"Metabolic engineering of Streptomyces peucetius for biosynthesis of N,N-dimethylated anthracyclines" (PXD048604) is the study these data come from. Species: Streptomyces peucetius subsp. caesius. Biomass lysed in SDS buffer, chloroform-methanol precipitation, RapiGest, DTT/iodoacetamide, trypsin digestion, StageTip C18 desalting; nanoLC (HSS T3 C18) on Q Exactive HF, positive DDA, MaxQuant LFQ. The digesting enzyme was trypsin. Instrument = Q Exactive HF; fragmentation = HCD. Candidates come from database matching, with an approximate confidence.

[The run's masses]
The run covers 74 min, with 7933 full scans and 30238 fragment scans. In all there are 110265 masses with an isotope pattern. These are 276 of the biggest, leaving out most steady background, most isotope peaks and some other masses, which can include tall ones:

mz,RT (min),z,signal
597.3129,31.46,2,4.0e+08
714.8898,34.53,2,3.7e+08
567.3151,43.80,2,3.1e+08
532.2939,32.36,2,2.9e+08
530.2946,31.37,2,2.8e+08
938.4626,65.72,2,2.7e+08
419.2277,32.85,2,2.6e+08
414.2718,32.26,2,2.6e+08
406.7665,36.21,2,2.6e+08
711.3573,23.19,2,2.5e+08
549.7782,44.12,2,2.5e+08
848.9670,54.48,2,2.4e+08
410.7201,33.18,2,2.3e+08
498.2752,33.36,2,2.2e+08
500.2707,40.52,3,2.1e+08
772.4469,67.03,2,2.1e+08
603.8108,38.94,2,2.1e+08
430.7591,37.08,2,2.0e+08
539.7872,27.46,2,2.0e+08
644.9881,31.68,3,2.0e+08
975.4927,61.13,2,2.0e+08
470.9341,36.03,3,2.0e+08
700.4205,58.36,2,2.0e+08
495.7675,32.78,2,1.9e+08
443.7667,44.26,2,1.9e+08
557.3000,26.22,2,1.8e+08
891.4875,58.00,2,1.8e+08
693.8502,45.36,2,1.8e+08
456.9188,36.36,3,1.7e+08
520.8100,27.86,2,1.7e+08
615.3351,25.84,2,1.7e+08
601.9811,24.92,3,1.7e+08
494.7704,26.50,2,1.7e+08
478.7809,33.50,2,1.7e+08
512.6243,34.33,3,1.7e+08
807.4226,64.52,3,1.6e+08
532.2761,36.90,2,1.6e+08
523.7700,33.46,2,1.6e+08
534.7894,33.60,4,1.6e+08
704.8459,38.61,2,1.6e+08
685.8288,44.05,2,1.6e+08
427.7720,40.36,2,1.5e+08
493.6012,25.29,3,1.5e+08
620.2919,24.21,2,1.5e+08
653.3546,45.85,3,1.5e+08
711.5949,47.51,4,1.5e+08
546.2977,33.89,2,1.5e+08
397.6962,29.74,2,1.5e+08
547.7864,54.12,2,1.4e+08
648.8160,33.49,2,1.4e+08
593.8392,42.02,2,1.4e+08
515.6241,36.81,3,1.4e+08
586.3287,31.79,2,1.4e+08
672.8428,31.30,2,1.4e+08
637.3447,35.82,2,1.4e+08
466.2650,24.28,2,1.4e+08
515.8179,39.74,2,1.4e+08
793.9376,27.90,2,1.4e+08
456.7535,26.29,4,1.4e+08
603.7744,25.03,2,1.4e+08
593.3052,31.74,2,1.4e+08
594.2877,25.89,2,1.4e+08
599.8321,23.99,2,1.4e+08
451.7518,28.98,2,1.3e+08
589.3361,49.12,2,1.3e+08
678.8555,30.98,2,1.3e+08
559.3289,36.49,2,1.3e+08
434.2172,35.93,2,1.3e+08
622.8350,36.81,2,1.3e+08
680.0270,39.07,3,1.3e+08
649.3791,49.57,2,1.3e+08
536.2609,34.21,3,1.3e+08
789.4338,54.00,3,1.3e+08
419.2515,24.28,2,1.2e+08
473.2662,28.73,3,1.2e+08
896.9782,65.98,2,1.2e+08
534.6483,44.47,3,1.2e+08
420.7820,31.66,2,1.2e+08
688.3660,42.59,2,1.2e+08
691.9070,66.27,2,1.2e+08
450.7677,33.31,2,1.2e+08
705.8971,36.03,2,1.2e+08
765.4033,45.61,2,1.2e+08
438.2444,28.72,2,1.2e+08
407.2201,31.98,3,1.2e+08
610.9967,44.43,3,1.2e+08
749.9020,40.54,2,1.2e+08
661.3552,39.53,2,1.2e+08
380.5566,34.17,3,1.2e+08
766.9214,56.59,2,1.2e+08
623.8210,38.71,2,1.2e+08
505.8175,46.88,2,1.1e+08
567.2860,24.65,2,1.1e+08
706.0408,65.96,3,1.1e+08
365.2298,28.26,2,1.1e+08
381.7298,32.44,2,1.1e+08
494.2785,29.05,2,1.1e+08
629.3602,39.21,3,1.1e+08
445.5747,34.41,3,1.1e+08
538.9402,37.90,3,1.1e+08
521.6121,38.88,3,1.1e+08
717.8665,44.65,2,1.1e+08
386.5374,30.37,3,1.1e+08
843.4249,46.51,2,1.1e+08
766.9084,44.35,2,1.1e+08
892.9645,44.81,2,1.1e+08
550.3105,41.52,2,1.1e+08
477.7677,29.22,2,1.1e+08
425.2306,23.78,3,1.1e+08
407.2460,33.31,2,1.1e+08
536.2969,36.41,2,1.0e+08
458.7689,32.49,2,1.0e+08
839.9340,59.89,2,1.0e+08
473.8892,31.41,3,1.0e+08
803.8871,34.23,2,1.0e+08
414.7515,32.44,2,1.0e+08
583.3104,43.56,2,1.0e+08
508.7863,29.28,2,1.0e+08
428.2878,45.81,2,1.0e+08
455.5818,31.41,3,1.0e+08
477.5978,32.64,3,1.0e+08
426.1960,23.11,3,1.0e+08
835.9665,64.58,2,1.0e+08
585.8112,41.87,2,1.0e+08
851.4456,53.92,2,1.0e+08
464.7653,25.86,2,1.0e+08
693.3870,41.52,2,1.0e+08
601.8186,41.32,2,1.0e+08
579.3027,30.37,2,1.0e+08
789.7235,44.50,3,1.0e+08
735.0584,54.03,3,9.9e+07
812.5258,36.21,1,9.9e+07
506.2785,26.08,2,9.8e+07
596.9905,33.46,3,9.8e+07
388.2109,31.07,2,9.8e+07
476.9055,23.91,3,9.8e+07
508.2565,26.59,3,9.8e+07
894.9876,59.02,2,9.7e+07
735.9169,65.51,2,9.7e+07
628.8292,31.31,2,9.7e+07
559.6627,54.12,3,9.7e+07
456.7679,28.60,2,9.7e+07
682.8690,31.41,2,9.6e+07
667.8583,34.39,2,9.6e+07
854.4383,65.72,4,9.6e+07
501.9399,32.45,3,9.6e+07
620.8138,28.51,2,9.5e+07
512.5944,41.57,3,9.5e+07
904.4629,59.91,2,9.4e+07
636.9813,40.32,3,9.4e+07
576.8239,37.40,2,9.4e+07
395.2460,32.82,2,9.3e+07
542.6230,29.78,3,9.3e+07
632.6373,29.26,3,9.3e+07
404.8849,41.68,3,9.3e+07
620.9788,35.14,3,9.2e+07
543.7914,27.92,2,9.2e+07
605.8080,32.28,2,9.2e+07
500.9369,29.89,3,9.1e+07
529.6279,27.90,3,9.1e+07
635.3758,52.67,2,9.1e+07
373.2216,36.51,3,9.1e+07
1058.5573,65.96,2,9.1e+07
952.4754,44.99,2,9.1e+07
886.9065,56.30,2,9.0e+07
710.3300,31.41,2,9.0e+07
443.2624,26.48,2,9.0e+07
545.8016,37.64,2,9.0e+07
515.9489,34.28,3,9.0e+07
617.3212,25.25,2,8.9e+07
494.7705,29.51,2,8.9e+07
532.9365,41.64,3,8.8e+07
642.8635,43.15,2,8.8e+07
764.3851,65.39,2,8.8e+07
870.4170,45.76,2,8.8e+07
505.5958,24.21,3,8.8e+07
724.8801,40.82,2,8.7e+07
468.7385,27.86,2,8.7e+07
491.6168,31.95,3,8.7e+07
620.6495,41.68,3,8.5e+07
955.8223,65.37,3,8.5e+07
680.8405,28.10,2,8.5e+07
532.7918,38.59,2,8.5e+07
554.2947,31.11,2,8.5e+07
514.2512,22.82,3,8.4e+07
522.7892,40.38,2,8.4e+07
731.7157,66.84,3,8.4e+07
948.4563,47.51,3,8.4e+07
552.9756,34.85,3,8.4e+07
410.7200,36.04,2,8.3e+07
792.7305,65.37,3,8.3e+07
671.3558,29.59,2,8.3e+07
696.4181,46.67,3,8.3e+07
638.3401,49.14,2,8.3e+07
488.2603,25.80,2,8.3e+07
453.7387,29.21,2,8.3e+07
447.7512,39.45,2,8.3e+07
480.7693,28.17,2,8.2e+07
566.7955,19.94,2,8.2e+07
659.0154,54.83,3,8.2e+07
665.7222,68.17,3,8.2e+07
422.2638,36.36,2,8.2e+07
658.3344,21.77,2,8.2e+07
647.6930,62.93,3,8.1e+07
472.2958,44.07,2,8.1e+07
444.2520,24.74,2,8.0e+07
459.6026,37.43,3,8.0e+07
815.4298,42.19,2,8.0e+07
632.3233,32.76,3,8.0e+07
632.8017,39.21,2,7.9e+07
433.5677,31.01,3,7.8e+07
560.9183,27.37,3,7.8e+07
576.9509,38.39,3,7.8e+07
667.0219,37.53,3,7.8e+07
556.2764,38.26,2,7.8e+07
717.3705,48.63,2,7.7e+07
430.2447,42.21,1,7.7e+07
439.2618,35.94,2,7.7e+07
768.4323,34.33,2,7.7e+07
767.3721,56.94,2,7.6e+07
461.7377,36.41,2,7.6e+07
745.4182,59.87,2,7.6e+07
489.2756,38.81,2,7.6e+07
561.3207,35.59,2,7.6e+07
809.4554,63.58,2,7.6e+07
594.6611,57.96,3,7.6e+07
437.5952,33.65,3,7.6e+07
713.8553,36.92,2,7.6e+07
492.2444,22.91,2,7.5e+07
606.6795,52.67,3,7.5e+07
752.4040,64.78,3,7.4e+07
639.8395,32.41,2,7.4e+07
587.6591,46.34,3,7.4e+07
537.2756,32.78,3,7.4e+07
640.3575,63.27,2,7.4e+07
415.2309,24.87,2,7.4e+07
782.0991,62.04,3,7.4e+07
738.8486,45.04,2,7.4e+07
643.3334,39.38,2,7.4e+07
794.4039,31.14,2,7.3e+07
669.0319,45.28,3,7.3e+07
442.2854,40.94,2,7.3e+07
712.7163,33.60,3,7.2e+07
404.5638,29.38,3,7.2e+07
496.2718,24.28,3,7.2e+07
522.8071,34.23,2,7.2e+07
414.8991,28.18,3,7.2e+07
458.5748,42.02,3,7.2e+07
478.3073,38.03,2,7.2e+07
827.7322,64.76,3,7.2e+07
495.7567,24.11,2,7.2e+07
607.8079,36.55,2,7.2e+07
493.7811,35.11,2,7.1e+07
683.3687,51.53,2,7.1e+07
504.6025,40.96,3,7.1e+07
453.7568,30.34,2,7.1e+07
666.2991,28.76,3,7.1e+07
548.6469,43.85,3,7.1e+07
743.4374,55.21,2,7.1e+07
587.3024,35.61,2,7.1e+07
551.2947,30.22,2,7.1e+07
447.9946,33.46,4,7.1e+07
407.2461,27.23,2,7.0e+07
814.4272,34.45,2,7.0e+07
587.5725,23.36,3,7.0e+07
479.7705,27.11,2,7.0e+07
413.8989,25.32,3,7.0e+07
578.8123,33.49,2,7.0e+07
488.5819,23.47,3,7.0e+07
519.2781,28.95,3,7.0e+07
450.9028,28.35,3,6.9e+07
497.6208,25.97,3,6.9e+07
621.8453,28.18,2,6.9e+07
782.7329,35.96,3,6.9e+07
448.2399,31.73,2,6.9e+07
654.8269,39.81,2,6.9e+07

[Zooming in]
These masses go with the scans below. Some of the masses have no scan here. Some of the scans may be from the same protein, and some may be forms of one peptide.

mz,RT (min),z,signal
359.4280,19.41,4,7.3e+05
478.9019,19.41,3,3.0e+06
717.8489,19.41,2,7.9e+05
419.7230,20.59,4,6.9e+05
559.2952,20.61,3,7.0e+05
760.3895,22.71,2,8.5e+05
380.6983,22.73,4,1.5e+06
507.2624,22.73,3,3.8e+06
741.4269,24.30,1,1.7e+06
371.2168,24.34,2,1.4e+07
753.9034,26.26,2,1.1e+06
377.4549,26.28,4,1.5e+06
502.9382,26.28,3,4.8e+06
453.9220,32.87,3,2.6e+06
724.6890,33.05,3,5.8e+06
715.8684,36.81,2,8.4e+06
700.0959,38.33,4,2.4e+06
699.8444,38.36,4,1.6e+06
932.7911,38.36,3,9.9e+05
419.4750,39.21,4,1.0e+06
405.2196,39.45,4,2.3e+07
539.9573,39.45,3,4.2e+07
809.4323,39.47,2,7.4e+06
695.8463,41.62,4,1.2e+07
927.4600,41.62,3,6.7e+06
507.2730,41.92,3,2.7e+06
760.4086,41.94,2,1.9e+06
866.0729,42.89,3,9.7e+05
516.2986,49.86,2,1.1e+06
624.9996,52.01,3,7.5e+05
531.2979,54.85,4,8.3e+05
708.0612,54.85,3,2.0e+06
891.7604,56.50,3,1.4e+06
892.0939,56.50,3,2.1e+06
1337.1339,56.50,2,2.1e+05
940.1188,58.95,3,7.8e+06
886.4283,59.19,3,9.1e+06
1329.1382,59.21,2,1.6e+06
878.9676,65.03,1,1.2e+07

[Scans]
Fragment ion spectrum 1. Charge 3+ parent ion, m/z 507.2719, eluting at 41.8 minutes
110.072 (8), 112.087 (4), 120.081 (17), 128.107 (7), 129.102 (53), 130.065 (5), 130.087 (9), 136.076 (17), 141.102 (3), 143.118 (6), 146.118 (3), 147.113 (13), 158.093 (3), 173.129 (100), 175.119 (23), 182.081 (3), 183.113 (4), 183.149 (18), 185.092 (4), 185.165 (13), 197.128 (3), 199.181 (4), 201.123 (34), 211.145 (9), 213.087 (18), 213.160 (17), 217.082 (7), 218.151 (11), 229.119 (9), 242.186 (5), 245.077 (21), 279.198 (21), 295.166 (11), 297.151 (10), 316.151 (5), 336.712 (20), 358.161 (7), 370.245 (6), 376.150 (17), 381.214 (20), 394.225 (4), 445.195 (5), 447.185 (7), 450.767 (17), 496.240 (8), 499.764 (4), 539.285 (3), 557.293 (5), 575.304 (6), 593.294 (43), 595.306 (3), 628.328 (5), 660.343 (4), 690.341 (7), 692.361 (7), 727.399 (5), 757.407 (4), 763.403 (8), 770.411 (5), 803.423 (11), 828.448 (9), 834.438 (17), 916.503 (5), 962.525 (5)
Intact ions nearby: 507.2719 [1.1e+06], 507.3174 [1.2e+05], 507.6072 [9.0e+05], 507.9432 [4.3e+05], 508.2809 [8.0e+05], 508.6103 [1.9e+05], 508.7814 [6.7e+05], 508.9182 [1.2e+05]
Candidate peptides: {"SLDELKAAVPDYAK": "very strong, 99%"}
Assignments:
a2	173.13
y1-H2O	129.10
y5	593.29
b2	201.12
internal-DE	245.08
y3	381.21
internal-PD	213.09
immonium Y	136.08
internal-PDY	376.15
y8	834.44
y1	147.11
y2	218.15
y5++	297.15
internal-LD	229.12
b8	828.45
y1-NH3	130.09
y4	496.24
y7	763.40
internal-DE-CO	217.08
internal-PDYA	447.19
internal-LDE	358.16
y6	692.36
internal-KAAV	370.25
internal-LK	242.19
y9	962.53
b4	445.20
b3	316.15
internal-PD-CO	185.09
b7	757.41
y12++	660.34
b2-H2O	183.11
internal-VP	197.13

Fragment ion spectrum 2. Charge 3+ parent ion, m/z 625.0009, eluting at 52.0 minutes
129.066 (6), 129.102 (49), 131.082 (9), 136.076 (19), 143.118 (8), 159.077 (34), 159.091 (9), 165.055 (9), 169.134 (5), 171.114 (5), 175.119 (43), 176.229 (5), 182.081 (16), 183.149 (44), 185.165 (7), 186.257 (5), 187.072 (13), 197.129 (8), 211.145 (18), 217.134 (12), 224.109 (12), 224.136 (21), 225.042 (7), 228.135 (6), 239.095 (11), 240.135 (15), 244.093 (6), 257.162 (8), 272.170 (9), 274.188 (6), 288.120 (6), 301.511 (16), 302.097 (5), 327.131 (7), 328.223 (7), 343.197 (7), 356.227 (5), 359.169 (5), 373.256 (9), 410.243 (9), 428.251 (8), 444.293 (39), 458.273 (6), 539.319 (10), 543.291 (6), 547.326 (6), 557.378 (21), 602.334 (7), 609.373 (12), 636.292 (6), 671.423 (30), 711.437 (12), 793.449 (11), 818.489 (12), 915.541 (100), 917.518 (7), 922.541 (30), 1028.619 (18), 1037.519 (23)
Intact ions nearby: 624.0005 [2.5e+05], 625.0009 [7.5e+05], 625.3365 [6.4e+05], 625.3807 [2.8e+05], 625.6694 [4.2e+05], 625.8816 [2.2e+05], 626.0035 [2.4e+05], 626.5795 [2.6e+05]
Candidate peptides: {"TGEQDGEKLPFNLAVVR": "very strong, 99%"}
Assignments:
y8	915.54
internal-LP-CO	183.15
y1	175.12
y4	444.29
b2	159.08
y6	671.42
y5	557.38
internal-LP	211.15
y9	1028.62
internal-GE	187.07
y7	818.49
a2	131.08
y3	373.26
internal-AV-CO	143.12
y2-NH3	257.16
internal-GEKL	428.25
internal-QD	244.09
b3	288.12
internal-PFNLA	543.29
y2	274.19
y8++	458.27
internal-NL	228.14
internal-PFN	359.17
y3-NH3	356.23
internal-DGE	302.10
internal-AV	171.11

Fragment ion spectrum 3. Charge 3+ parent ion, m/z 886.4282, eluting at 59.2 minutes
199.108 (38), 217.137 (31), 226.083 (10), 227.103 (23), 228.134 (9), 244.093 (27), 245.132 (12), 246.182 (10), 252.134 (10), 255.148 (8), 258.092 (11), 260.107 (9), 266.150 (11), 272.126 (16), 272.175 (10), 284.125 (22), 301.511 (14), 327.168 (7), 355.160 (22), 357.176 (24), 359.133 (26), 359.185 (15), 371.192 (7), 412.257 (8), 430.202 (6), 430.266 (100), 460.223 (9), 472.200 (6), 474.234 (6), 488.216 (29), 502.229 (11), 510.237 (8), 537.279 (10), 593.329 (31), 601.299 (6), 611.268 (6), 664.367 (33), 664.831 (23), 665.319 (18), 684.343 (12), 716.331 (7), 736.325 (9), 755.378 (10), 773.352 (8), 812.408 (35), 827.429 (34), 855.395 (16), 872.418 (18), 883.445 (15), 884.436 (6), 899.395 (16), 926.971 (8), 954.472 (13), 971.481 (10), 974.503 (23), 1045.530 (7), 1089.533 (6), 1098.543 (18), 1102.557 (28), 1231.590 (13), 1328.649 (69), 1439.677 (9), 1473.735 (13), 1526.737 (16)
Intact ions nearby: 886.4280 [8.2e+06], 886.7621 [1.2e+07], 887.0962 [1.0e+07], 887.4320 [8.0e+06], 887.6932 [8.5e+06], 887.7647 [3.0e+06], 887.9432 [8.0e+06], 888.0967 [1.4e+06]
Candidate peptides: {"MLNEIDGVVC(cam)PTPEGAFYAYPSVK": "very strong, 99%"}
Assignments:
y4	430.27
y12	1328.65
internal-PT	199.11
y7	827.43
y6	664.37
a2	217.14
y5	593.33
b4	488.22
y10	1102.56
internal-NE	244.09
internal-LNE	357.18
y8	974.50
internal-PE	227.10
y12++	664.83
internal-PEGA	355.16
internal-PEG	284.13
b8	872.42
y14	1526.74
internal-DGV	272.13
b8-NH3	855.40
b9-NH3	954.47
y11	1231.59
b2	245.13
internal-PEGAF	502.23
internal-C(cam)P	258.09
b9	971.48
internal-NE-H2O	226.08
y2	246.18
y14-NH3++	755.38
a4	460.22
internal-VC(cam)	260.11
internal-LN	228.13
y4-H2O	412.26
b7	773.35
b6	716.33
y9	1045.53
internal-DGVV	371.19
internal-NEID	472.20
b5	601.30
y16-H2O++	884.44

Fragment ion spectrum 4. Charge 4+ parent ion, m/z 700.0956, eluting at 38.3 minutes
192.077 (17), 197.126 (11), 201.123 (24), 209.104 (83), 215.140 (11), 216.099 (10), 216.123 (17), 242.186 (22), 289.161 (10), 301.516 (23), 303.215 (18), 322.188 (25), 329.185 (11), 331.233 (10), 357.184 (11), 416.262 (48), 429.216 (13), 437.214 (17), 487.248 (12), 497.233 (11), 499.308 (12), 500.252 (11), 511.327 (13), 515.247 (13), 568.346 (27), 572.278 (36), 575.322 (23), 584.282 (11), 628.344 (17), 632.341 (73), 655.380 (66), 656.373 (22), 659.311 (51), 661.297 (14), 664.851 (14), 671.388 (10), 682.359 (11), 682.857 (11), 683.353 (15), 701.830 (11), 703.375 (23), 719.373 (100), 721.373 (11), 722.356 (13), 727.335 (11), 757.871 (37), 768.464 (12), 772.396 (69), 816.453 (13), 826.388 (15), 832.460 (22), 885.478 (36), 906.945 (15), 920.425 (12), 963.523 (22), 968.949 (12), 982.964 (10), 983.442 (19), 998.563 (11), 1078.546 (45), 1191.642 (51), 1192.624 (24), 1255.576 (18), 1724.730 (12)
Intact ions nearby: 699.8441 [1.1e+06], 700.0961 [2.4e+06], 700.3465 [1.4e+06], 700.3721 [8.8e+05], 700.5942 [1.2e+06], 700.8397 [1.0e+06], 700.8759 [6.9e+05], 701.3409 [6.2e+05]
Candidate peptides: {"IKYGAQDISAHDSGAYTGEISGPM(ox)LAK selected as M+1": "strong, 90%"}
Assignments:
y7	719.37
y6	632.34
y7-CH4SO	655.38
b15++	757.87
y6-CH4SO	568.35
y2-NH3	201.12
y5	575.32
y8	832.46
b2	242.19
internal-PM(ox)LA	429.22
b14++	722.36
y5-CH4SO	511.33
y8-CH4SO	768.46
b11-NH3++	584.28
internal-SGA	216.10
y3	331.23
b19++	982.96

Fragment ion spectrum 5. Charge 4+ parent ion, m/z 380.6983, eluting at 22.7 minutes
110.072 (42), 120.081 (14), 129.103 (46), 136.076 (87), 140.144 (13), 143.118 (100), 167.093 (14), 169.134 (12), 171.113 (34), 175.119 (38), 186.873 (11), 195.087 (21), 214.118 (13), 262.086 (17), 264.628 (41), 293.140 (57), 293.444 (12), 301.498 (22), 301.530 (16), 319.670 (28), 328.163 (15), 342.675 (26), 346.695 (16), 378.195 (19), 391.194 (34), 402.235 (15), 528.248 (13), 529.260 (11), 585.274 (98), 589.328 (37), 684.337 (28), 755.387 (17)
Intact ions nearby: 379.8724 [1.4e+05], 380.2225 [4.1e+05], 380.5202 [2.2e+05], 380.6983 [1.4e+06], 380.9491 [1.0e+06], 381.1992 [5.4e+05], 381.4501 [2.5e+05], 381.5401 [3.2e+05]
Candidate peptides: {"LKC(cam)TYVAVGHSER": "very strong, 99%"}
Assignments:
internal-VA-CO	143.12
y5	585.27
immonium Y	136.08
y5++	293.14
immonium H	110.07
y4++	264.63
y1	175.12
internal-VA	171.11
y3	391.19
y6	684.34
y6++	342.68
internal-GH	195.09
y7++	378.20
internal-C(cam)T	262.09
y7	755.39
internal-GH-CO	167.09
y4	528.25

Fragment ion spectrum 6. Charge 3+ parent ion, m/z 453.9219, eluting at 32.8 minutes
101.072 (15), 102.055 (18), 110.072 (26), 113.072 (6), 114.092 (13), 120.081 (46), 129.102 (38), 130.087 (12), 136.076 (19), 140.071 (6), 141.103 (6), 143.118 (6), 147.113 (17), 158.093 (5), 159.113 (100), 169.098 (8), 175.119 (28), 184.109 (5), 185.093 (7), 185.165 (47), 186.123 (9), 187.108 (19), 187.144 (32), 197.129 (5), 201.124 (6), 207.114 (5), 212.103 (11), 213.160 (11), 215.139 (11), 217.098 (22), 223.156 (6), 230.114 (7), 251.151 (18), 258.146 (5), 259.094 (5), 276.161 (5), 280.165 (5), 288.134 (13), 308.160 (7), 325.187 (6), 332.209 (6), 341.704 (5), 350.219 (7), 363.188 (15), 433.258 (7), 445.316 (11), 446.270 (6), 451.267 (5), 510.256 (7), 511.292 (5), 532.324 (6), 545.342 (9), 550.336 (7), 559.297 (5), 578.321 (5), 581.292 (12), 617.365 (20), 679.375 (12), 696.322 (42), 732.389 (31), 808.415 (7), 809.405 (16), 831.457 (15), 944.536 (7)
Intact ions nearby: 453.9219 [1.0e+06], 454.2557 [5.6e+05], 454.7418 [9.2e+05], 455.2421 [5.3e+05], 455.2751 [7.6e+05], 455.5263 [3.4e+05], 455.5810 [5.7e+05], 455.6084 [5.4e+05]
Candidate peptides: {"SVQTLVDGDK(cam)LK": "moderate, 70%"}
Assignments:
a2	159.11
y1-H2O	129.10
y6	732.39
y5	617.37
b2	187.11
y1	147.11
immonium Q	101.07
y7	831.46
y1-NH3	130.09
y3	445.32
b2-H2O	169.10
y8	944.54
y3++	223.16
y10-H2O++	578.32
b5-H2O	511.29

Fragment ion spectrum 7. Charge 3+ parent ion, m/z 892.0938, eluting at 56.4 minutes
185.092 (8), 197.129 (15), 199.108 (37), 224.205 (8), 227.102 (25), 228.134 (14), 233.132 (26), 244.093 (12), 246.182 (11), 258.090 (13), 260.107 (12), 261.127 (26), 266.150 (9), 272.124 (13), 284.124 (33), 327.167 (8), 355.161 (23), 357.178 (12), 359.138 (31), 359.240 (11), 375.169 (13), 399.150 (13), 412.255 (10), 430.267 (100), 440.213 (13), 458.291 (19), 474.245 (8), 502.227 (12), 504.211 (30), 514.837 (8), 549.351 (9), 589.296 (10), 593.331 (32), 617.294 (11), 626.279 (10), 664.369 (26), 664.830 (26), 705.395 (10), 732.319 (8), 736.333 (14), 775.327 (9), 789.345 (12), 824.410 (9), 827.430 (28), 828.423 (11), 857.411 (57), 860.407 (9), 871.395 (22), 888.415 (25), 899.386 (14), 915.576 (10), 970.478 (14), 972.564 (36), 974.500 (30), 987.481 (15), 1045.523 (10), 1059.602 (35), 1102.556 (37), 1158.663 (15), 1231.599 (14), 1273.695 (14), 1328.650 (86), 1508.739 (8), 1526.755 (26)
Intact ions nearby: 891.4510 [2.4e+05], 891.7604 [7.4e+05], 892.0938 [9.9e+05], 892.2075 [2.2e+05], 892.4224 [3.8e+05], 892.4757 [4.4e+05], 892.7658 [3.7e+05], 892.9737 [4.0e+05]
Candidate peptides: {"M(ox)LNEIDGVVC(cam)PTPEGAFYAYPSVK selected as M+1": "very strong, 99%"}
Assignments:
y4	430.27
y12	1328.65
internal-PT	199.11
y10	1102.56
internal-PEG	284.12
y5	593.33
internal-C(cam)PT	359.14
y8	974.50
b4	504.21
y7	827.43
y14	1526.76
y12++	664.83
a2	233.13
b2	261.13
y6	664.37
b8	888.42
internal-PE	227.10
internal-PEGA	355.16
b8-NH3	871.40
b9	987.48
b2-CH4SO	197.13
internal-LN	228.13
y11	1231.60
b4-CH4SO	440.21
internal-C(cam)P	258.09
b3	375.17
internal-DGV	272.12
internal-NE	244.09
b7	789.35
internal-VC(cam)	260.11
internal-LNE	357.18
internal-PEGAF	502.23
b5	617.29
y2	246.18
y4-H2O	412.26
b8-CH4SO	824.41
b6	732.32
y14-H2O	1508.74
internal-PS	185.09

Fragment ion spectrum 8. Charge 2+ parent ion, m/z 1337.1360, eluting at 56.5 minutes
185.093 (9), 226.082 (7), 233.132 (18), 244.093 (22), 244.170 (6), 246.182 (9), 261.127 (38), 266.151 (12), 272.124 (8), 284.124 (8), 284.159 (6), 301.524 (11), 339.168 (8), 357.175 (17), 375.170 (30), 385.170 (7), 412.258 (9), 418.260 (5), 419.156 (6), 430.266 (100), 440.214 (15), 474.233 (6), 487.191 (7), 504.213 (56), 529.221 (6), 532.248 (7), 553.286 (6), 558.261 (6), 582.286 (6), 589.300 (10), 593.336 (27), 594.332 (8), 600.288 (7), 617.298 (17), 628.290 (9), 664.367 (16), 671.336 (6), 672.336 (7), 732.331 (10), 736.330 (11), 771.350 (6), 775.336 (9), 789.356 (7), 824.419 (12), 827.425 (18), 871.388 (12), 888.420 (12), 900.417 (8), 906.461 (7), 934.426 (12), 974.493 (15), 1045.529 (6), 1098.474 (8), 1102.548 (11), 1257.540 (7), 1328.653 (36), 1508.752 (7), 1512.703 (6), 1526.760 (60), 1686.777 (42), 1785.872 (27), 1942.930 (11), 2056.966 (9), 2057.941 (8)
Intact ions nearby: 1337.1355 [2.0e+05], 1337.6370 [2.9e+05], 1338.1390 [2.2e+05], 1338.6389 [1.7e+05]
Against scan 3, this peptide measures about 15.99 Da heavier. The peaks in common include scan 3's y5, y6, y7, y8, y9, y10, y12 and y14. Shifted by that mass: that scan's b2 to 261.13, b4 to 504.21, b5 to 617.30, b6 to 732.33, b7 to 789.36.
Candidate peptides: {"M(ox)LNEIDGVVC(cam)PTPEGAFYAYPSVK": "very strong, 99%"}
Assignments:
y4	430.27
y14	1526.76
b4	504.21
y15	1686.78
b2	261.13
y12	1328.65
b3	375.17
y16	1785.87
y5	593.34
internal-NE	244.09
y7	827.43
a2	233.13
b5	617.30
internal-LNE	357.18
y6	664.37
b4-CH4SO	440.21
y8	974.49
internal-PSV-H2O	266.15
b8-CH4SO	824.42
b8-NH3	871.39
b8	888.42
y10	1102.55
b6	732.33
a5	589.30
y2	246.18
y19	2056.97
internal-PS	185.09
y4-H2O	412.26
internal-PEG	284.12
internal-LNE-H2O	339.17
internal-DGV	272.12
internal-TPEG	385.17
internal-NE-H2O	226.08
b7	789.36
y14-H2O	1508.75
b4-NH3	487.19
y9	1045.53
internal-PSV	284.16

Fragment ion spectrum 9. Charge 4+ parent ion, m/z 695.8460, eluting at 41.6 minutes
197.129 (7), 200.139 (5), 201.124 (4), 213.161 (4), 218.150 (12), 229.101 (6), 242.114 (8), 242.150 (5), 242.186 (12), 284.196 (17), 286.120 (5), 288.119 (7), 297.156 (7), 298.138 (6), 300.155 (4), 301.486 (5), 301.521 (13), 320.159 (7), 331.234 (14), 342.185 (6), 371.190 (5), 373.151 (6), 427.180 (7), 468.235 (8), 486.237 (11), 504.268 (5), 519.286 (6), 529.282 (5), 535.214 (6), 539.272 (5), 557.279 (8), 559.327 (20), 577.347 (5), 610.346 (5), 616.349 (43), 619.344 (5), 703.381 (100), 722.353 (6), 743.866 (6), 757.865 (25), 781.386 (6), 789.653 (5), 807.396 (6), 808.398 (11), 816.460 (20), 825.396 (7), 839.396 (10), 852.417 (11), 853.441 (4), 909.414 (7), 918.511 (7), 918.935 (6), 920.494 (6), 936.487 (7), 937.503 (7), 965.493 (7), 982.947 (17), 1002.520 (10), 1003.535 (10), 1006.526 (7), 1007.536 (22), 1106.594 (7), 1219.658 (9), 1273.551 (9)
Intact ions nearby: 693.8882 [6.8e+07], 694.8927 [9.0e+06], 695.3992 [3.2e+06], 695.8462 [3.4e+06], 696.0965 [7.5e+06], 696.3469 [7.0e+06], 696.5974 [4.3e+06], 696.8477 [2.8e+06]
Candidate peptides: {"IKYGAQDISAHDSGAYTGEISGPMLAK": "strong, 90%"}
Assignments:
y7	703.38
y6	616.35
b15++	757.87
y5	559.33
y8	816.46
b19++	982.95
y3	331.23
b2	242.19
y2	218.15
b16++	839.40
y10	1002.52
internal-SGP	242.11
internal-TGE	288.12
internal-PML	342.19
internal-PM	229.10
b14++	722.35
internal-SGPM	373.15
internal-GPM	286.12
y2-H2O	200.14
internal-GEI	300.16
y2-NH3	201.12

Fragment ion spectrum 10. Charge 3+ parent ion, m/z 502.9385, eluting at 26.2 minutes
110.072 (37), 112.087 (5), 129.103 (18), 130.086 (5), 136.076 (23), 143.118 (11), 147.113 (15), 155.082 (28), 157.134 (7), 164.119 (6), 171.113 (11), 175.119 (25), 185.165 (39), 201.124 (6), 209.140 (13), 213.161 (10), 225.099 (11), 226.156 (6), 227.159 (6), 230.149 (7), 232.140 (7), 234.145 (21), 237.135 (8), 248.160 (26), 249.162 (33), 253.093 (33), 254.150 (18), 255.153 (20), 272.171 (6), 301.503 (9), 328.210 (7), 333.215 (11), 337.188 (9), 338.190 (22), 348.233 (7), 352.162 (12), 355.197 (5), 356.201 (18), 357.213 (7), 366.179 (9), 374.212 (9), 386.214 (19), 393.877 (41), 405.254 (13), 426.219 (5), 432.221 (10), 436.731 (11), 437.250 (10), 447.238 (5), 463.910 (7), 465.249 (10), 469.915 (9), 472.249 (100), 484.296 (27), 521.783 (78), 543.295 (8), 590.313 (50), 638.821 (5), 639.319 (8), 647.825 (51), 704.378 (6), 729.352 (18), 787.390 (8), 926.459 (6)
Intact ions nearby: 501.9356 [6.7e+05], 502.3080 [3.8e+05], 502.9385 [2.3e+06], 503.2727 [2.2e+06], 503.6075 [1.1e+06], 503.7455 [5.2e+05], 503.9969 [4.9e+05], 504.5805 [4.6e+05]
Candidate peptides: {"VLDHVAAC(cam)VRPGGR": "very strong, 99%"}
Assignments:
y9++	472.25
y10++	521.78
y12++	647.83
y11++	590.31
y11+++	393.88
a2	185.17
immonium H	110.07
internal-DH	253.09
internal-PG	155.08
y1	175.12
y4	386.21
internal-HV-CO	209.14
internal-DHV	352.16
internal-DH-CO	225.10
y8++	436.73
internal-VA	171.11
internal-VA-CO	143.12
y12+++	432.22
b2	213.16
a4	437.25
b4	465.25
internal-LDH	366.18
y13+++	469.92
internal-HV	237.14
y12-NH3++	639.32
y2	232.14
y9-NH3	926.46
y13++	704.38
b4-H2O	447.24
y12-H2O++	638.82
immonium R-NH3	112.09

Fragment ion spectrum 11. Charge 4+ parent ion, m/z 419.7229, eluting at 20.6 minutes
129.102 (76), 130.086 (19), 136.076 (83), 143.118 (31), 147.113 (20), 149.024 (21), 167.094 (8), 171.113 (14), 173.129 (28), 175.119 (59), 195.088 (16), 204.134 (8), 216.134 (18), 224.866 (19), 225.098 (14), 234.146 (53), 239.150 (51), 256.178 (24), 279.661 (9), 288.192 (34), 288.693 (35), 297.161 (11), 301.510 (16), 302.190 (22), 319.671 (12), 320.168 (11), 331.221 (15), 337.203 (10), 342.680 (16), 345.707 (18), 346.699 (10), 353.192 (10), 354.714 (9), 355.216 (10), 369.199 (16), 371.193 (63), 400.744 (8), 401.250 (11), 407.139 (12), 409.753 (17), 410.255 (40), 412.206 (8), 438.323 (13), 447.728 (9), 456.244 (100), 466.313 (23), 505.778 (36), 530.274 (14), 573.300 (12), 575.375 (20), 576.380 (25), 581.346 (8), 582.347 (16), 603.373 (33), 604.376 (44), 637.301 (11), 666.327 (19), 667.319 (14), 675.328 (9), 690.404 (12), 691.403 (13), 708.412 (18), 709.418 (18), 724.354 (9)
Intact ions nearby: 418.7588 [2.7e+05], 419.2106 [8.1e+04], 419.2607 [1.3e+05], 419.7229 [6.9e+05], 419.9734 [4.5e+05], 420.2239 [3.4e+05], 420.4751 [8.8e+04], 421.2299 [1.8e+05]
Relative to scan 5, this peptide measures about 156.10 Da heavier. Recurring here: scan 5's y1. Moved by the same mass, divided by the ion's charge: that scan's y4++ to 342.68 (y5++ here), y5++ to 371.19 (y6++ here), y7++ to 456.24 (y8++ here).
Candidate peptides: {"LKC(cam)TYVAVGHSERR": "strong, 90%"}
Assignments:
y8++	456.24
immonium Y	136.08
y6++	371.19
y1	175.12
y9++	505.78
b5	666.33
y5++	342.68
y2	331.22
y6-NH3	724.35
y8-NH3++	447.73

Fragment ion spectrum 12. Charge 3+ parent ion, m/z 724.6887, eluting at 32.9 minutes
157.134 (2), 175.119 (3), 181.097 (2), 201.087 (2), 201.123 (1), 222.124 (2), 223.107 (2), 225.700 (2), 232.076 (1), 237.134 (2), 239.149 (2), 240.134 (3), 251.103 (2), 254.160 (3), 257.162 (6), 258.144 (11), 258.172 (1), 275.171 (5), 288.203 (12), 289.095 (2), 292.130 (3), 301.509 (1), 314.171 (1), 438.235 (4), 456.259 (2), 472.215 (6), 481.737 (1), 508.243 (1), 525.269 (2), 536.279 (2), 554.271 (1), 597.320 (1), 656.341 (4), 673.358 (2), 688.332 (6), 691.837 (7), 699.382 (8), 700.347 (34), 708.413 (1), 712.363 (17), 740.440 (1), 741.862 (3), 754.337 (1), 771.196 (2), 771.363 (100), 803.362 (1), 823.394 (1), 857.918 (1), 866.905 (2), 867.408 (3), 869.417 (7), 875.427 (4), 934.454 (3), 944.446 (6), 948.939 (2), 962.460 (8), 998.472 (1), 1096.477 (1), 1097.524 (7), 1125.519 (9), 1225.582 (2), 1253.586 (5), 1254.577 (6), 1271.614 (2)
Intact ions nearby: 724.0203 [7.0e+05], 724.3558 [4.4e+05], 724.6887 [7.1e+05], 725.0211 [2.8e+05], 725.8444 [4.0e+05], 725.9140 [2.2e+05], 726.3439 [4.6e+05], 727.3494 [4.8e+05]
Candidate peptides: no reliable match

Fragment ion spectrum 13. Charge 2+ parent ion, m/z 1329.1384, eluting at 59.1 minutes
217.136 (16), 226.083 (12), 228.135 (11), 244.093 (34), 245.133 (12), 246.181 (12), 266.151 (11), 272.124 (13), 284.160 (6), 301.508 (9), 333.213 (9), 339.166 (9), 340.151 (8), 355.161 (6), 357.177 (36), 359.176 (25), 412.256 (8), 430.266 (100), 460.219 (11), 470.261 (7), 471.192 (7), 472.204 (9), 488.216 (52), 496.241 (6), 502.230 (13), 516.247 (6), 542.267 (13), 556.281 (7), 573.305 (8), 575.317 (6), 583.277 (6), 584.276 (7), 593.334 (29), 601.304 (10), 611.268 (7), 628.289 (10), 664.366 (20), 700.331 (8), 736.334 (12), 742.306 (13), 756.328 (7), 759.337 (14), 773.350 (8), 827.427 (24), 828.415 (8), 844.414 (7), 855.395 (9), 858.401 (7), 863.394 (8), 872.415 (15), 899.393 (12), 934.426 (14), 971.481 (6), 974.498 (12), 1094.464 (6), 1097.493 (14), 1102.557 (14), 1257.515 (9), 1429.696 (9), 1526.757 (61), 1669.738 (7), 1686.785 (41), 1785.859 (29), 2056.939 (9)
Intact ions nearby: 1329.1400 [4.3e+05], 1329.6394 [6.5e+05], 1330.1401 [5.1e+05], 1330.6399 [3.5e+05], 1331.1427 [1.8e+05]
Same neutral mass as scan 3, at another charge and at about the same time. Recurring here: that scan's y2, y4, y5, y6, y7, y8, y10 and y14.
Candidate peptides: {"MLNEIDGVVC(cam)PTPEGAFYAYPSVK": "very strong, 99%"}
Assignments:
y4	430.27
y14	1526.76
b4	488.22
y15	1686.79
internal-LNE	357.18
internal-NE	244.09
y5	593.33
y16	1785.86
b3	359.18
y7	827.43
y6	664.37
a2	217.14
b8	872.42
y10	1102.56
internal-DGV	272.12
internal-PEGAF	502.23
y8	974.50
b2	245.13
internal-NE-H2O	226.08
y2	246.18
internal-PSV-H2O	266.15
internal-LN	228.14
b5	601.30
y13	1429.70
y19	2056.94
internal-LNE-H2O	339.17
y3	333.21
b8-NH3	855.40
internal-NEID	472.20
y4-H2O	412.26
b7	773.35
a5	573.31
b7-NH3	756.33
b5-NH3	584.28
internal-LNEI	470.26
b4-NH3	471.19
y15-NH3	1669.74
y5-H2O	575.32
b9	971.48
internal-PSV	284.16
internal-PEGA	355.16

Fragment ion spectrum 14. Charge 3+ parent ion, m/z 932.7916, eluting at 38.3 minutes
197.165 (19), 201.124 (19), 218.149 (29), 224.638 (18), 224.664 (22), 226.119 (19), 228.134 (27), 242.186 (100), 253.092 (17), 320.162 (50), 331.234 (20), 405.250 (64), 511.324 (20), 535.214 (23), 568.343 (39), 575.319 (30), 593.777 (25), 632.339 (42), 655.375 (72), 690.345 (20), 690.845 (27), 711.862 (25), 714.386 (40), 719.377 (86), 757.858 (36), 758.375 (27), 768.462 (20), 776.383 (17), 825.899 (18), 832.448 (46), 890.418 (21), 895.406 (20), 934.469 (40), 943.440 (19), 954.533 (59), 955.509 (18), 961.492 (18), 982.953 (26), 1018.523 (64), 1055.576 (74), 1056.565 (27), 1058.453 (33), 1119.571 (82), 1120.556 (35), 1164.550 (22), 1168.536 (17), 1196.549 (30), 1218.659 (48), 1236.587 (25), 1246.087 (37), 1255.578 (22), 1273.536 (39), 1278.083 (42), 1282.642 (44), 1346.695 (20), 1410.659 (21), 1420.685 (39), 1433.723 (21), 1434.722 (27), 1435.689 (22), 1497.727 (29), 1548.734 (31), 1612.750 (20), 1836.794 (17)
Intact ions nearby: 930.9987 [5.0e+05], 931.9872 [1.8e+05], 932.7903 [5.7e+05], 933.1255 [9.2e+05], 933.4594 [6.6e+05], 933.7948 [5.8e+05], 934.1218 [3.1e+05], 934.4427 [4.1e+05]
Against scan 9, this peptide measures about 16.00 Da heavier. Recurring here: that scan's b2, b15++, b19++, y2 and y3. Moved by the same mass: that scan's y5 to 575.32, y6 to 632.34, y7 to 719.38, y8 to 832.45, y10 to 1018.52.
Candidate peptides: {"IKYGAQDISAHDSGAYTGEISGPM(ox)LAK": "very strong, 99%"}
Assignments:
b2	242.19
y7	719.38
y11	1119.57
y11-CH4SO	1055.58
y7-CH4SO	655.38
b3	405.25
y10	1018.52
y8	832.45
y12	1282.64
y6	632.34
y25++	1278.08
y6-CH4SO	568.34
y25-CH4SO++	1246.09
b15++	757.86
y5	575.32
y24++	1196.55
y15	1497.73
y2	218.15
y15-CH4SO M+1	1434.72
b7-H2O	758.38
b19++	982.95
y24-CH4SO++	1164.55
y15-CH4SO	1433.72
y16	1612.75
y14-CH4SO	1346.70
y5-CH4SO	511.32
y8-CH4SO	768.46
y3	331.23
y2-NH3	201.12
y9	961.49
internal-HD	253.09
b7	776.38

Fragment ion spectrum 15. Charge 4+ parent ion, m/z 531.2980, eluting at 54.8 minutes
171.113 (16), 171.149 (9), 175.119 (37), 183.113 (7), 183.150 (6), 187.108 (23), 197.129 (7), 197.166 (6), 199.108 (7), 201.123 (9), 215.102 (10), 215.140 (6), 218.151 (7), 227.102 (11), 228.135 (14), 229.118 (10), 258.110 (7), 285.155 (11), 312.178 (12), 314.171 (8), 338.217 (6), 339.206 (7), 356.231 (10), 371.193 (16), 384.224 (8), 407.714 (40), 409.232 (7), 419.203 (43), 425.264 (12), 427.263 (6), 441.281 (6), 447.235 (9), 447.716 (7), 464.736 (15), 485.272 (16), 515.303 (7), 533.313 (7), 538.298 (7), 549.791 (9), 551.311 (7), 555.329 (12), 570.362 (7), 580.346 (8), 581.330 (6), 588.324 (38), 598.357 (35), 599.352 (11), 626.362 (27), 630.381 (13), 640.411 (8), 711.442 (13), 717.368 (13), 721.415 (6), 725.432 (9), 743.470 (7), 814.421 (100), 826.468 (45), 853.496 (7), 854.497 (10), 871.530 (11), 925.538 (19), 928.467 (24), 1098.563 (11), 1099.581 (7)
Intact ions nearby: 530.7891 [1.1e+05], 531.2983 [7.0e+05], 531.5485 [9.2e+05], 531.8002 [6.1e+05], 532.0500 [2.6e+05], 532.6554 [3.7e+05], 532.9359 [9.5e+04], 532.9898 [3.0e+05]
Candidate peptides: {"KVQELLDVVGLNPEYIHR": "very strong, 99%"}
Assignments:
y6	814.42
b7	826.47
y6++	407.71
y4	588.32
y1	175.12
b5	598.36
y7	928.47
internal-DV-CO	187.11
b8	925.54
internal-QEL	371.19
b4	485.27
internal-GL	171.11
y7++	464.74
internal-VQ	228.14
y5	717.37
b6	711.44
y3	425.26
y2	312.18
y9	1098.56
internal-GLN	285.16
internal-PE	227.10
internal-DV	215.10
internal-LD	229.12
b3	356.23
y9++	549.79
internal-LD-CO	201.12
internal-VGLN	384.22
internal-DVV	314.17
b5-H2O	580.35
internal-QE	258.11
internal-PE-CO	199.11
a5	570.36
b3-NH3	339.21
b3-H2O	338.22
b5-NH3	581.33

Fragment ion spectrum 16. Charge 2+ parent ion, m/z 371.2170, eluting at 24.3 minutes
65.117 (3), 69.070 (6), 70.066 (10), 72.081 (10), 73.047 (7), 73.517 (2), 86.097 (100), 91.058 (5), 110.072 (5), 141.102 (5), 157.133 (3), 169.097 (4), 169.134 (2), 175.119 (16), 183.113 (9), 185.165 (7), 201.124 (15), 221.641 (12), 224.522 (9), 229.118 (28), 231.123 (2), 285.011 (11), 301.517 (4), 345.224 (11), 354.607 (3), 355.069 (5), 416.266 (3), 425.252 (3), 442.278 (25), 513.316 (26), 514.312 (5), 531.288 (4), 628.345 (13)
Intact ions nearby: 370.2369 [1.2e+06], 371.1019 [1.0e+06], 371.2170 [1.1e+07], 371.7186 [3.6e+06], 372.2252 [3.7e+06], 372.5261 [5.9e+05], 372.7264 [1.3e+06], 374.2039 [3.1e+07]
Candidate peptides: {"IDAPAVR": "strong, 95%"}
Assignments:
immonium L/I	86.10
b2	229.12
y5	513.32
y4	442.28
y1	175.12
a2	201.12
y6	628.35
y4++	221.64
y3	345.22
immonium P	70.07
immonium V	72.08
internal-AP-CO	141.10
internal-AP	169.10
y4-NH3	425.25

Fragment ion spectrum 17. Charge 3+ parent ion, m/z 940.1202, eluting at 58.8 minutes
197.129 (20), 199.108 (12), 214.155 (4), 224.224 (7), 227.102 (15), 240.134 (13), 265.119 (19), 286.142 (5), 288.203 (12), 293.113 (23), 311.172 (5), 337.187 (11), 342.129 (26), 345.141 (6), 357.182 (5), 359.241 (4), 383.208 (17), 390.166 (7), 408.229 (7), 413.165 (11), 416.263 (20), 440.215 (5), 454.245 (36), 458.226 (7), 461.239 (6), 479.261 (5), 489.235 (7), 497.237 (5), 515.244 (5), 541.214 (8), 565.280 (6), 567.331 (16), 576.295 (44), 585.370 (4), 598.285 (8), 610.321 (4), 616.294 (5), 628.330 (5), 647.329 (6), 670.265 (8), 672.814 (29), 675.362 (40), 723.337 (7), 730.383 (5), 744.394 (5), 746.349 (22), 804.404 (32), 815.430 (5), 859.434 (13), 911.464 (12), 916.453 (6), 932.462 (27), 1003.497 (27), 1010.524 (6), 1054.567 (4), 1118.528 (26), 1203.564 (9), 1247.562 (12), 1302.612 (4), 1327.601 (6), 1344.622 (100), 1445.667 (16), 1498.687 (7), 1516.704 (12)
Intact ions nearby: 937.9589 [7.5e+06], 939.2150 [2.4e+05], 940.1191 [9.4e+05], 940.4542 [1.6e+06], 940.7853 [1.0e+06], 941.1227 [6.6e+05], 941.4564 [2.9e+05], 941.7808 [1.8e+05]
Candidate peptides: {"YEPVWAIGTGEVATPEDAQEVC(cam)GAIR": "very strong, 99%"}
Assignments:
y12	1344.62
y5	576.30
y6	675.36
internal-PVWA	454.25
y7	804.40
y12++	672.81
y9	1003.50
y8	932.46
y10	1118.53
internal-PED	342.13
b2	293.11
b6	746.35
internal-PV	197.13
y4	416.26
a2	265.12
internal-PVW	383.21
internal-PVWAI	567.33
y13	1445.67
internal-EP	227.10
b7	859.43
internal-TP	199.11
y2	288.20
y14	1516.70
y11	1247.56
internal-PEDA	413.17
b11	1203.56
internal-PEDAQE	670.27
b4	489.24
y13++	723.34
b3	390.17
y8-NH3++	458.23
y14-H2O	1498.69
b8	916.45
internal-GTGE	345.14
a4	461.24
y12-NH3	1327.60
internal-GEV	286.14
y3	359.24

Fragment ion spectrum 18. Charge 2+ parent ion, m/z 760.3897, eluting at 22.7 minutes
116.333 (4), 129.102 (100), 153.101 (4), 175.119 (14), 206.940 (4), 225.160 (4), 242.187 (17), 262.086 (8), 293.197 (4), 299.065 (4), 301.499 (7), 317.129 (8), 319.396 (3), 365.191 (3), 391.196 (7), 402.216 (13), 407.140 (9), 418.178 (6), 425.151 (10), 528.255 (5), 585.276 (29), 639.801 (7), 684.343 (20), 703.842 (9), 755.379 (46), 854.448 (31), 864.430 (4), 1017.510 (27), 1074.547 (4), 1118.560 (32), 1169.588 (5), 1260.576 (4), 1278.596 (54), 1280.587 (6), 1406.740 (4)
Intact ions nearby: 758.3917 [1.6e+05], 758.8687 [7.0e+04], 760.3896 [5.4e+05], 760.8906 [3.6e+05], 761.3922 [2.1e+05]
Same neutral mass as scan 5, in a different charge state and at about the same time. The peaks in common include that scan's y1, y3, y4, y5, y6 and y7.
Candidate peptides: {"LKC(cam)TYVAVGHSER": "very strong, 99%"}
Assignments:
y11	1278.60
y7	755.38
y10	1118.56
y8	854.45
y5	585.28
y9	1017.51
y6	684.34
b2	242.19
y1	175.12
b3	402.22
internal-C(cam)TY	425.15
y12++	703.84
internal-C(cam)TY-H2O	407.14
internal-C(cam)T	262.09
y11++	639.80
y3	391.20
y4	528.26
y11-H2O	1260.58
b2-NH3	225.16
internal-AVGH	365.19

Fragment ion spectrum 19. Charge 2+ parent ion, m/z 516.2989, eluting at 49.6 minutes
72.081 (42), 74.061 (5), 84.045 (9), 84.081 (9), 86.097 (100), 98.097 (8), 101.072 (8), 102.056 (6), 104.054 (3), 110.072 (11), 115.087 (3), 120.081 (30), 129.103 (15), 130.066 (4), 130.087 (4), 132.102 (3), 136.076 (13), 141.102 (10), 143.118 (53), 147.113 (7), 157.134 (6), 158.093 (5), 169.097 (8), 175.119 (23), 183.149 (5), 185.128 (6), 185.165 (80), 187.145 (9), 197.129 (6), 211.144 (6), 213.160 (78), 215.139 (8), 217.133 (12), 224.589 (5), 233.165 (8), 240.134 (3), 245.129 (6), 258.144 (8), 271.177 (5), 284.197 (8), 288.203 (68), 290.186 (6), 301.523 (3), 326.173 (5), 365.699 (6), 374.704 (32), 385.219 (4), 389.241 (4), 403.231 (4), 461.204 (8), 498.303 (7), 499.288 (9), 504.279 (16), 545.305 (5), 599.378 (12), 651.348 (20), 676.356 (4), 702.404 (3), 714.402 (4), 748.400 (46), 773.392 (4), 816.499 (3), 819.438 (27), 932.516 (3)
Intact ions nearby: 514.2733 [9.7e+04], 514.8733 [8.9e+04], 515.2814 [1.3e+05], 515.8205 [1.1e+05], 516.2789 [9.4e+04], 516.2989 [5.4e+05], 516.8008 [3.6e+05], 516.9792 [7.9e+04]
Candidate peptides: {"VLAPFTDLR": "very strong, 99%"}
Assignments:
immonium L/I	86.10
a2	185.17
b2	213.16
y2	288.20
y6	748.40
immonium V	72.08
y6++	374.70
immonium F	120.08
y7	819.44
y1	175.12
y5	651.35
y4	504.28
internal-PF-CO	217.13
internal-AP-CO	141.10
internal-AP	169.10
internal-PFTD	461.20
b3	284.20
internal-PF	245.13
y6-H2O++	365.70
internal-LA-CO	157.13
internal-LA	185.13
immonium T	74.06
y2-NH3	271.18
y5++	326.17
y1-NH3	158.09
y3	403.23
y3-H2O	385.22
y8	932.52

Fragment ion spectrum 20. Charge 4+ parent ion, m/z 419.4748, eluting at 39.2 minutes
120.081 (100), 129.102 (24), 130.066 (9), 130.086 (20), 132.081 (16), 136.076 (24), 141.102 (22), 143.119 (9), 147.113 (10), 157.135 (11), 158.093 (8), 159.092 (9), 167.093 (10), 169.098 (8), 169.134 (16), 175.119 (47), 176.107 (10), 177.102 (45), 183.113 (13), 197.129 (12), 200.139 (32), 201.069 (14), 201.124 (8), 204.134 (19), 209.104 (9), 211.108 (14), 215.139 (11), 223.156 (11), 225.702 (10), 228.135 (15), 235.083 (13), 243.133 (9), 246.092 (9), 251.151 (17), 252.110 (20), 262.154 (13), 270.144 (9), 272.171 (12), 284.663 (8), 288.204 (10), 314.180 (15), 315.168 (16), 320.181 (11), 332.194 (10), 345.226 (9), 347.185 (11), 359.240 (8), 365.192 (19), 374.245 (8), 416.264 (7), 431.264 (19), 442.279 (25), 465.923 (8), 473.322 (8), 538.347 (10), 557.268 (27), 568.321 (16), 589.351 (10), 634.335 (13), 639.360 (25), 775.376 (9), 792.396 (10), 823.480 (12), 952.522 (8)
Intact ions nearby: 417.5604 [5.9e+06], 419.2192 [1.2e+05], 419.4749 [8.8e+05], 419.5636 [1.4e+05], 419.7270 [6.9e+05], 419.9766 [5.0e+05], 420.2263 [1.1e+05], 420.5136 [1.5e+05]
Candidate peptides: not identified

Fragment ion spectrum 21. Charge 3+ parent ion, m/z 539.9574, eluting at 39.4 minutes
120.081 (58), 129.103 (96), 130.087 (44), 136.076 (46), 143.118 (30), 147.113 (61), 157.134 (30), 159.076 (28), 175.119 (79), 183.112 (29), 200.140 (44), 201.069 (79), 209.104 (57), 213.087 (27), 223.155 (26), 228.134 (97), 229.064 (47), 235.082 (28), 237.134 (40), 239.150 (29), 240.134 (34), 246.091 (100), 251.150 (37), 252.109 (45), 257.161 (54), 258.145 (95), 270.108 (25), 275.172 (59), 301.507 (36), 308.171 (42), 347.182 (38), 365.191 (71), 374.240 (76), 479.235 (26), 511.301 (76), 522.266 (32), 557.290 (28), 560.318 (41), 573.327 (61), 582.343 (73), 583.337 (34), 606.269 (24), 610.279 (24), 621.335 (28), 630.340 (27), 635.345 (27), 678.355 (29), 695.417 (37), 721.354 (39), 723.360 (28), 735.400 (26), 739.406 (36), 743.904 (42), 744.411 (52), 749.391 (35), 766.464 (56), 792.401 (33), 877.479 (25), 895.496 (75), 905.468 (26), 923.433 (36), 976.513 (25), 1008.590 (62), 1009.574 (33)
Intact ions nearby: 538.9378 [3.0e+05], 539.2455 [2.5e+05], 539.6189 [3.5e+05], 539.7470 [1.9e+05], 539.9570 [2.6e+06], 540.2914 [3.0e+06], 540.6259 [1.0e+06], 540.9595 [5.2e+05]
Candidate peptides: {"MNLNHLEAIAHVQK": "very strong, 99%"}
Assignments:
b2	246.09
internal-NL	228.13
y1-H2O	129.10
y2-NH3	258.15
y4	511.30
y3	374.24
y8	895.50
y5	582.34
internal-LNH	365.19
y9	1008.59
y10++	573.33
y1	147.11
y2	275.17
internal-AH	209.10
y7	766.46
y2-H2O	257.16
y13++ M+1	744.41
b2-NH3	229.06
internal-NH	252.11
y1-NH3	130.09
internal-NL-CO	200.14
internal-AHV	308.17
y13++	743.90
internal-HV	237.13
y6	695.42
internal-HL	251.15
b8	923.43
b6	723.36
y11-H2O++	621.34
y11++	630.34
internal-HL-CO	223.16
internal-NLNH	479.24
y13-NH3++	735.40
y8-H2O	877.48
b5	610.28

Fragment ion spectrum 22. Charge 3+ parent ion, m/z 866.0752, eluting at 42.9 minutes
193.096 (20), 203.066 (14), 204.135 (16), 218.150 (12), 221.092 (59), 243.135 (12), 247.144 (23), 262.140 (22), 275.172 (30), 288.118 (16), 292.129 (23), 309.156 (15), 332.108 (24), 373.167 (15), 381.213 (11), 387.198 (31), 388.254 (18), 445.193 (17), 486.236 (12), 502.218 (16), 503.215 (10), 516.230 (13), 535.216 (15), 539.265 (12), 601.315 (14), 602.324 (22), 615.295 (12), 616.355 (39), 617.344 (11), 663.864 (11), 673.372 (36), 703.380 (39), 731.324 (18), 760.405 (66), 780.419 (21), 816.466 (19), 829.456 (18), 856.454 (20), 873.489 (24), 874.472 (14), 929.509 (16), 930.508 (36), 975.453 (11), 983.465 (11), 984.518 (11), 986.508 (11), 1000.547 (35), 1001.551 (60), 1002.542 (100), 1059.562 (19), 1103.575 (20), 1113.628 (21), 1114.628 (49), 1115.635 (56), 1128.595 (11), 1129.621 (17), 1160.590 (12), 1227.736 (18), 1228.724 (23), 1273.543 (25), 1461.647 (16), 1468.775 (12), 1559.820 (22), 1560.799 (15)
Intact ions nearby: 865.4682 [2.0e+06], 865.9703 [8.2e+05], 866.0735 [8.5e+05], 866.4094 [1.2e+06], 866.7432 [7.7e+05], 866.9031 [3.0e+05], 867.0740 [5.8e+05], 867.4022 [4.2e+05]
Candidate peptides: no confident match

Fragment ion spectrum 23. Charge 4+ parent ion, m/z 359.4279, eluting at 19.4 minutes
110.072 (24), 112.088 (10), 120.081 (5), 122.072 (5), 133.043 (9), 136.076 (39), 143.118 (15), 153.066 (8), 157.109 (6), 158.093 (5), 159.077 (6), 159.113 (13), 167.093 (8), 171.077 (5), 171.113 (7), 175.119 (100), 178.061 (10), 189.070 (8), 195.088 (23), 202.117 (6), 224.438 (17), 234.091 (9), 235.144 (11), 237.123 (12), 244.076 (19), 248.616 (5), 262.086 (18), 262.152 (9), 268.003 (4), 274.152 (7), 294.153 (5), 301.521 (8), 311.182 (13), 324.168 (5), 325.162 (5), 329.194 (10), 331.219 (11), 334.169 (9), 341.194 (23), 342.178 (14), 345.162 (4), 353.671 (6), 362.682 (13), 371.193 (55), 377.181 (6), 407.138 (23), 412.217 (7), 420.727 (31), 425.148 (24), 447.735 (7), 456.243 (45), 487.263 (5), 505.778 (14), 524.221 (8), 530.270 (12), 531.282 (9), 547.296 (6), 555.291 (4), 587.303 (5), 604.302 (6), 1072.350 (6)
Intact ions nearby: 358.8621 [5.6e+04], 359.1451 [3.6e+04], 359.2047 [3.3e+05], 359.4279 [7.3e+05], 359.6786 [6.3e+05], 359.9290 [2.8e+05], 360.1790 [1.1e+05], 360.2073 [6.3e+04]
Against scan 11, the neutral mass is about 241.18 Da lighter. Shared peaks include that scan's y1, y2, y6++, y8++ and y9++. Shifted by that mass: scan 11's b5 to 425.15 (b3 here).
Candidate peptides: {"C(cam)TYVAVGHSERR": "very strong, 99%"}
Assignments:
y1	175.12
y6++	371.19
y8++	456.24
immonium Y	136.08
y7++	420.73
b3	425.15
immonium H	110.07
b3-H2O	407.14
internal-GH	195.09
b2-H2O	244.08
b2	262.09
internal-VA-CO	143.12
y9++	505.78
y6-NH3++	362.68
y4-NH3	530.27
y2	331.22
immonium R-NH3	112.09
a1	133.04
a2	234.09
y5-NH3++	334.17
b4	524.22
internal-GH-CO	167.09
internal-VA	171.11
y4++	274.15
y7-NH3++	412.22
y8-NH3++	447.74
y4	547.30
y1-H2O	157.11
y10++	587.30
y1-NH3	158.09

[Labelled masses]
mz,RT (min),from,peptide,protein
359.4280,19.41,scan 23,C(cam)TYVAVGHSERR,tpiA
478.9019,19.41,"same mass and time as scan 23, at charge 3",C(cam)TYVAVGHSERR,tpiA
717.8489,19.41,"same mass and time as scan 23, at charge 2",C(cam)TYVAVGHSERR,tpiA
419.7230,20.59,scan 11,LKC(cam)TYVAVGHSERR,tpiA
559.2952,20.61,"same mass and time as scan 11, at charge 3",LKC(cam)TYVAVGHSERR,tpiA
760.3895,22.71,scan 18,LKC(cam)TYVAVGHSER,tpiA
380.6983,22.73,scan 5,LKC(cam)TYVAVGHSER,tpiA
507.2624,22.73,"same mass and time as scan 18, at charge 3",LKC(cam)TYVAVGHSER,tpiA
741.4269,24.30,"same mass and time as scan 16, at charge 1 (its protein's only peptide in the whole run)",IDAPAVR,DAK2 domain-containing protein (A0ABY6IFL5) (rests on one peptide)
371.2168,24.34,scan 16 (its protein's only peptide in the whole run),IDAPAVR,DAK2 domain-containing protein (A0ABY6IFL5) (rests on one peptide)
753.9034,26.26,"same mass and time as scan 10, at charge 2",VLDHVAAC(cam)VRPGGR,-
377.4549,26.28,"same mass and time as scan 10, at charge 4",VLDHVAAC(cam)VRPGGR,-
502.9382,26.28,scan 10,VLDHVAAC(cam)VRPGGR,-
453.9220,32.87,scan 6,SVQTLVDGDK(cam)LK (uncertain),"tpiA, if the peptide is right"
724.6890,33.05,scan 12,unlabelled,-
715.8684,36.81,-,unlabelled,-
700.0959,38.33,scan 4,IKYGAQDISAHDSGAYTGEISGPM(ox)LAK selected as M+1,tpiA
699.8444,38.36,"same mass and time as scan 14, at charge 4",IKYGAQDISAHDSGAYTGEISGPM(ox)LAK,tpiA
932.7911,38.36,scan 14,IKYGAQDISAHDSGAYTGEISGPM(ox)LAK,tpiA
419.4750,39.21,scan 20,unlabelled,-
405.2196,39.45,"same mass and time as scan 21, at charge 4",MNLNHLEAIAHVQK,tpiA
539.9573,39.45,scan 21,MNLNHLEAIAHVQK,tpiA
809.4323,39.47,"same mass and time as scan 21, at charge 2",MNLNHLEAIAHVQK,tpiA
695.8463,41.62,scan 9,IKYGAQDISAHDSGAYTGEISGPMLAK,tpiA
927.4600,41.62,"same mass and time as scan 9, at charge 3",IKYGAQDISAHDSGAYTGEISGPMLAK,tpiA
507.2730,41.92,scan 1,SLDELKAAVPDYAK,-
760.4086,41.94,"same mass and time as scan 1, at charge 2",SLDELKAAVPDYAK,-
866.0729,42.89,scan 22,unlabelled,-
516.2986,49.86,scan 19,VLAPFTDLR,tpiA
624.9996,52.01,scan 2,TGEQDGEKLPFNLAVVR,-
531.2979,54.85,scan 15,KVQELLDVVGLNPEYIHR,-
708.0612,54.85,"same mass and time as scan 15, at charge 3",KVQELLDVVGLNPEYIHR,-
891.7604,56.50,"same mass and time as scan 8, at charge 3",M(ox)LNEIDGVVC(cam)PTPEGAFYAYPSVK,-
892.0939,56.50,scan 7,M(ox)LNEIDGVVC(cam)PTPEGAFYAYPSVK selected as M+1,-
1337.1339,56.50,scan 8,M(ox)LNEIDGVVC(cam)PTPEGAFYAYPSVK,-
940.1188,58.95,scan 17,YEPVWAIGTGEVATPEDAQEVC(cam)GAIR,tpiA
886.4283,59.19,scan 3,MLNEIDGVVC(cam)PTPEGAFYAYPSVK,-
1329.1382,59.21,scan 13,MLNEIDGVVC(cam)PTPEGAFYAYPSVK,-
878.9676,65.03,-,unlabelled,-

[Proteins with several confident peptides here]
- Scans 4, 5, 9, 11, 14, 17, 18, 19, 21 and 23: 7 peptides of Triosephosphate isomerase (tpiA, A0ABY6I3E8). These scans cover residues 14-27, 44-52, 65-105 and 172-197 of its 258 residues. Scan 6 may belong here too.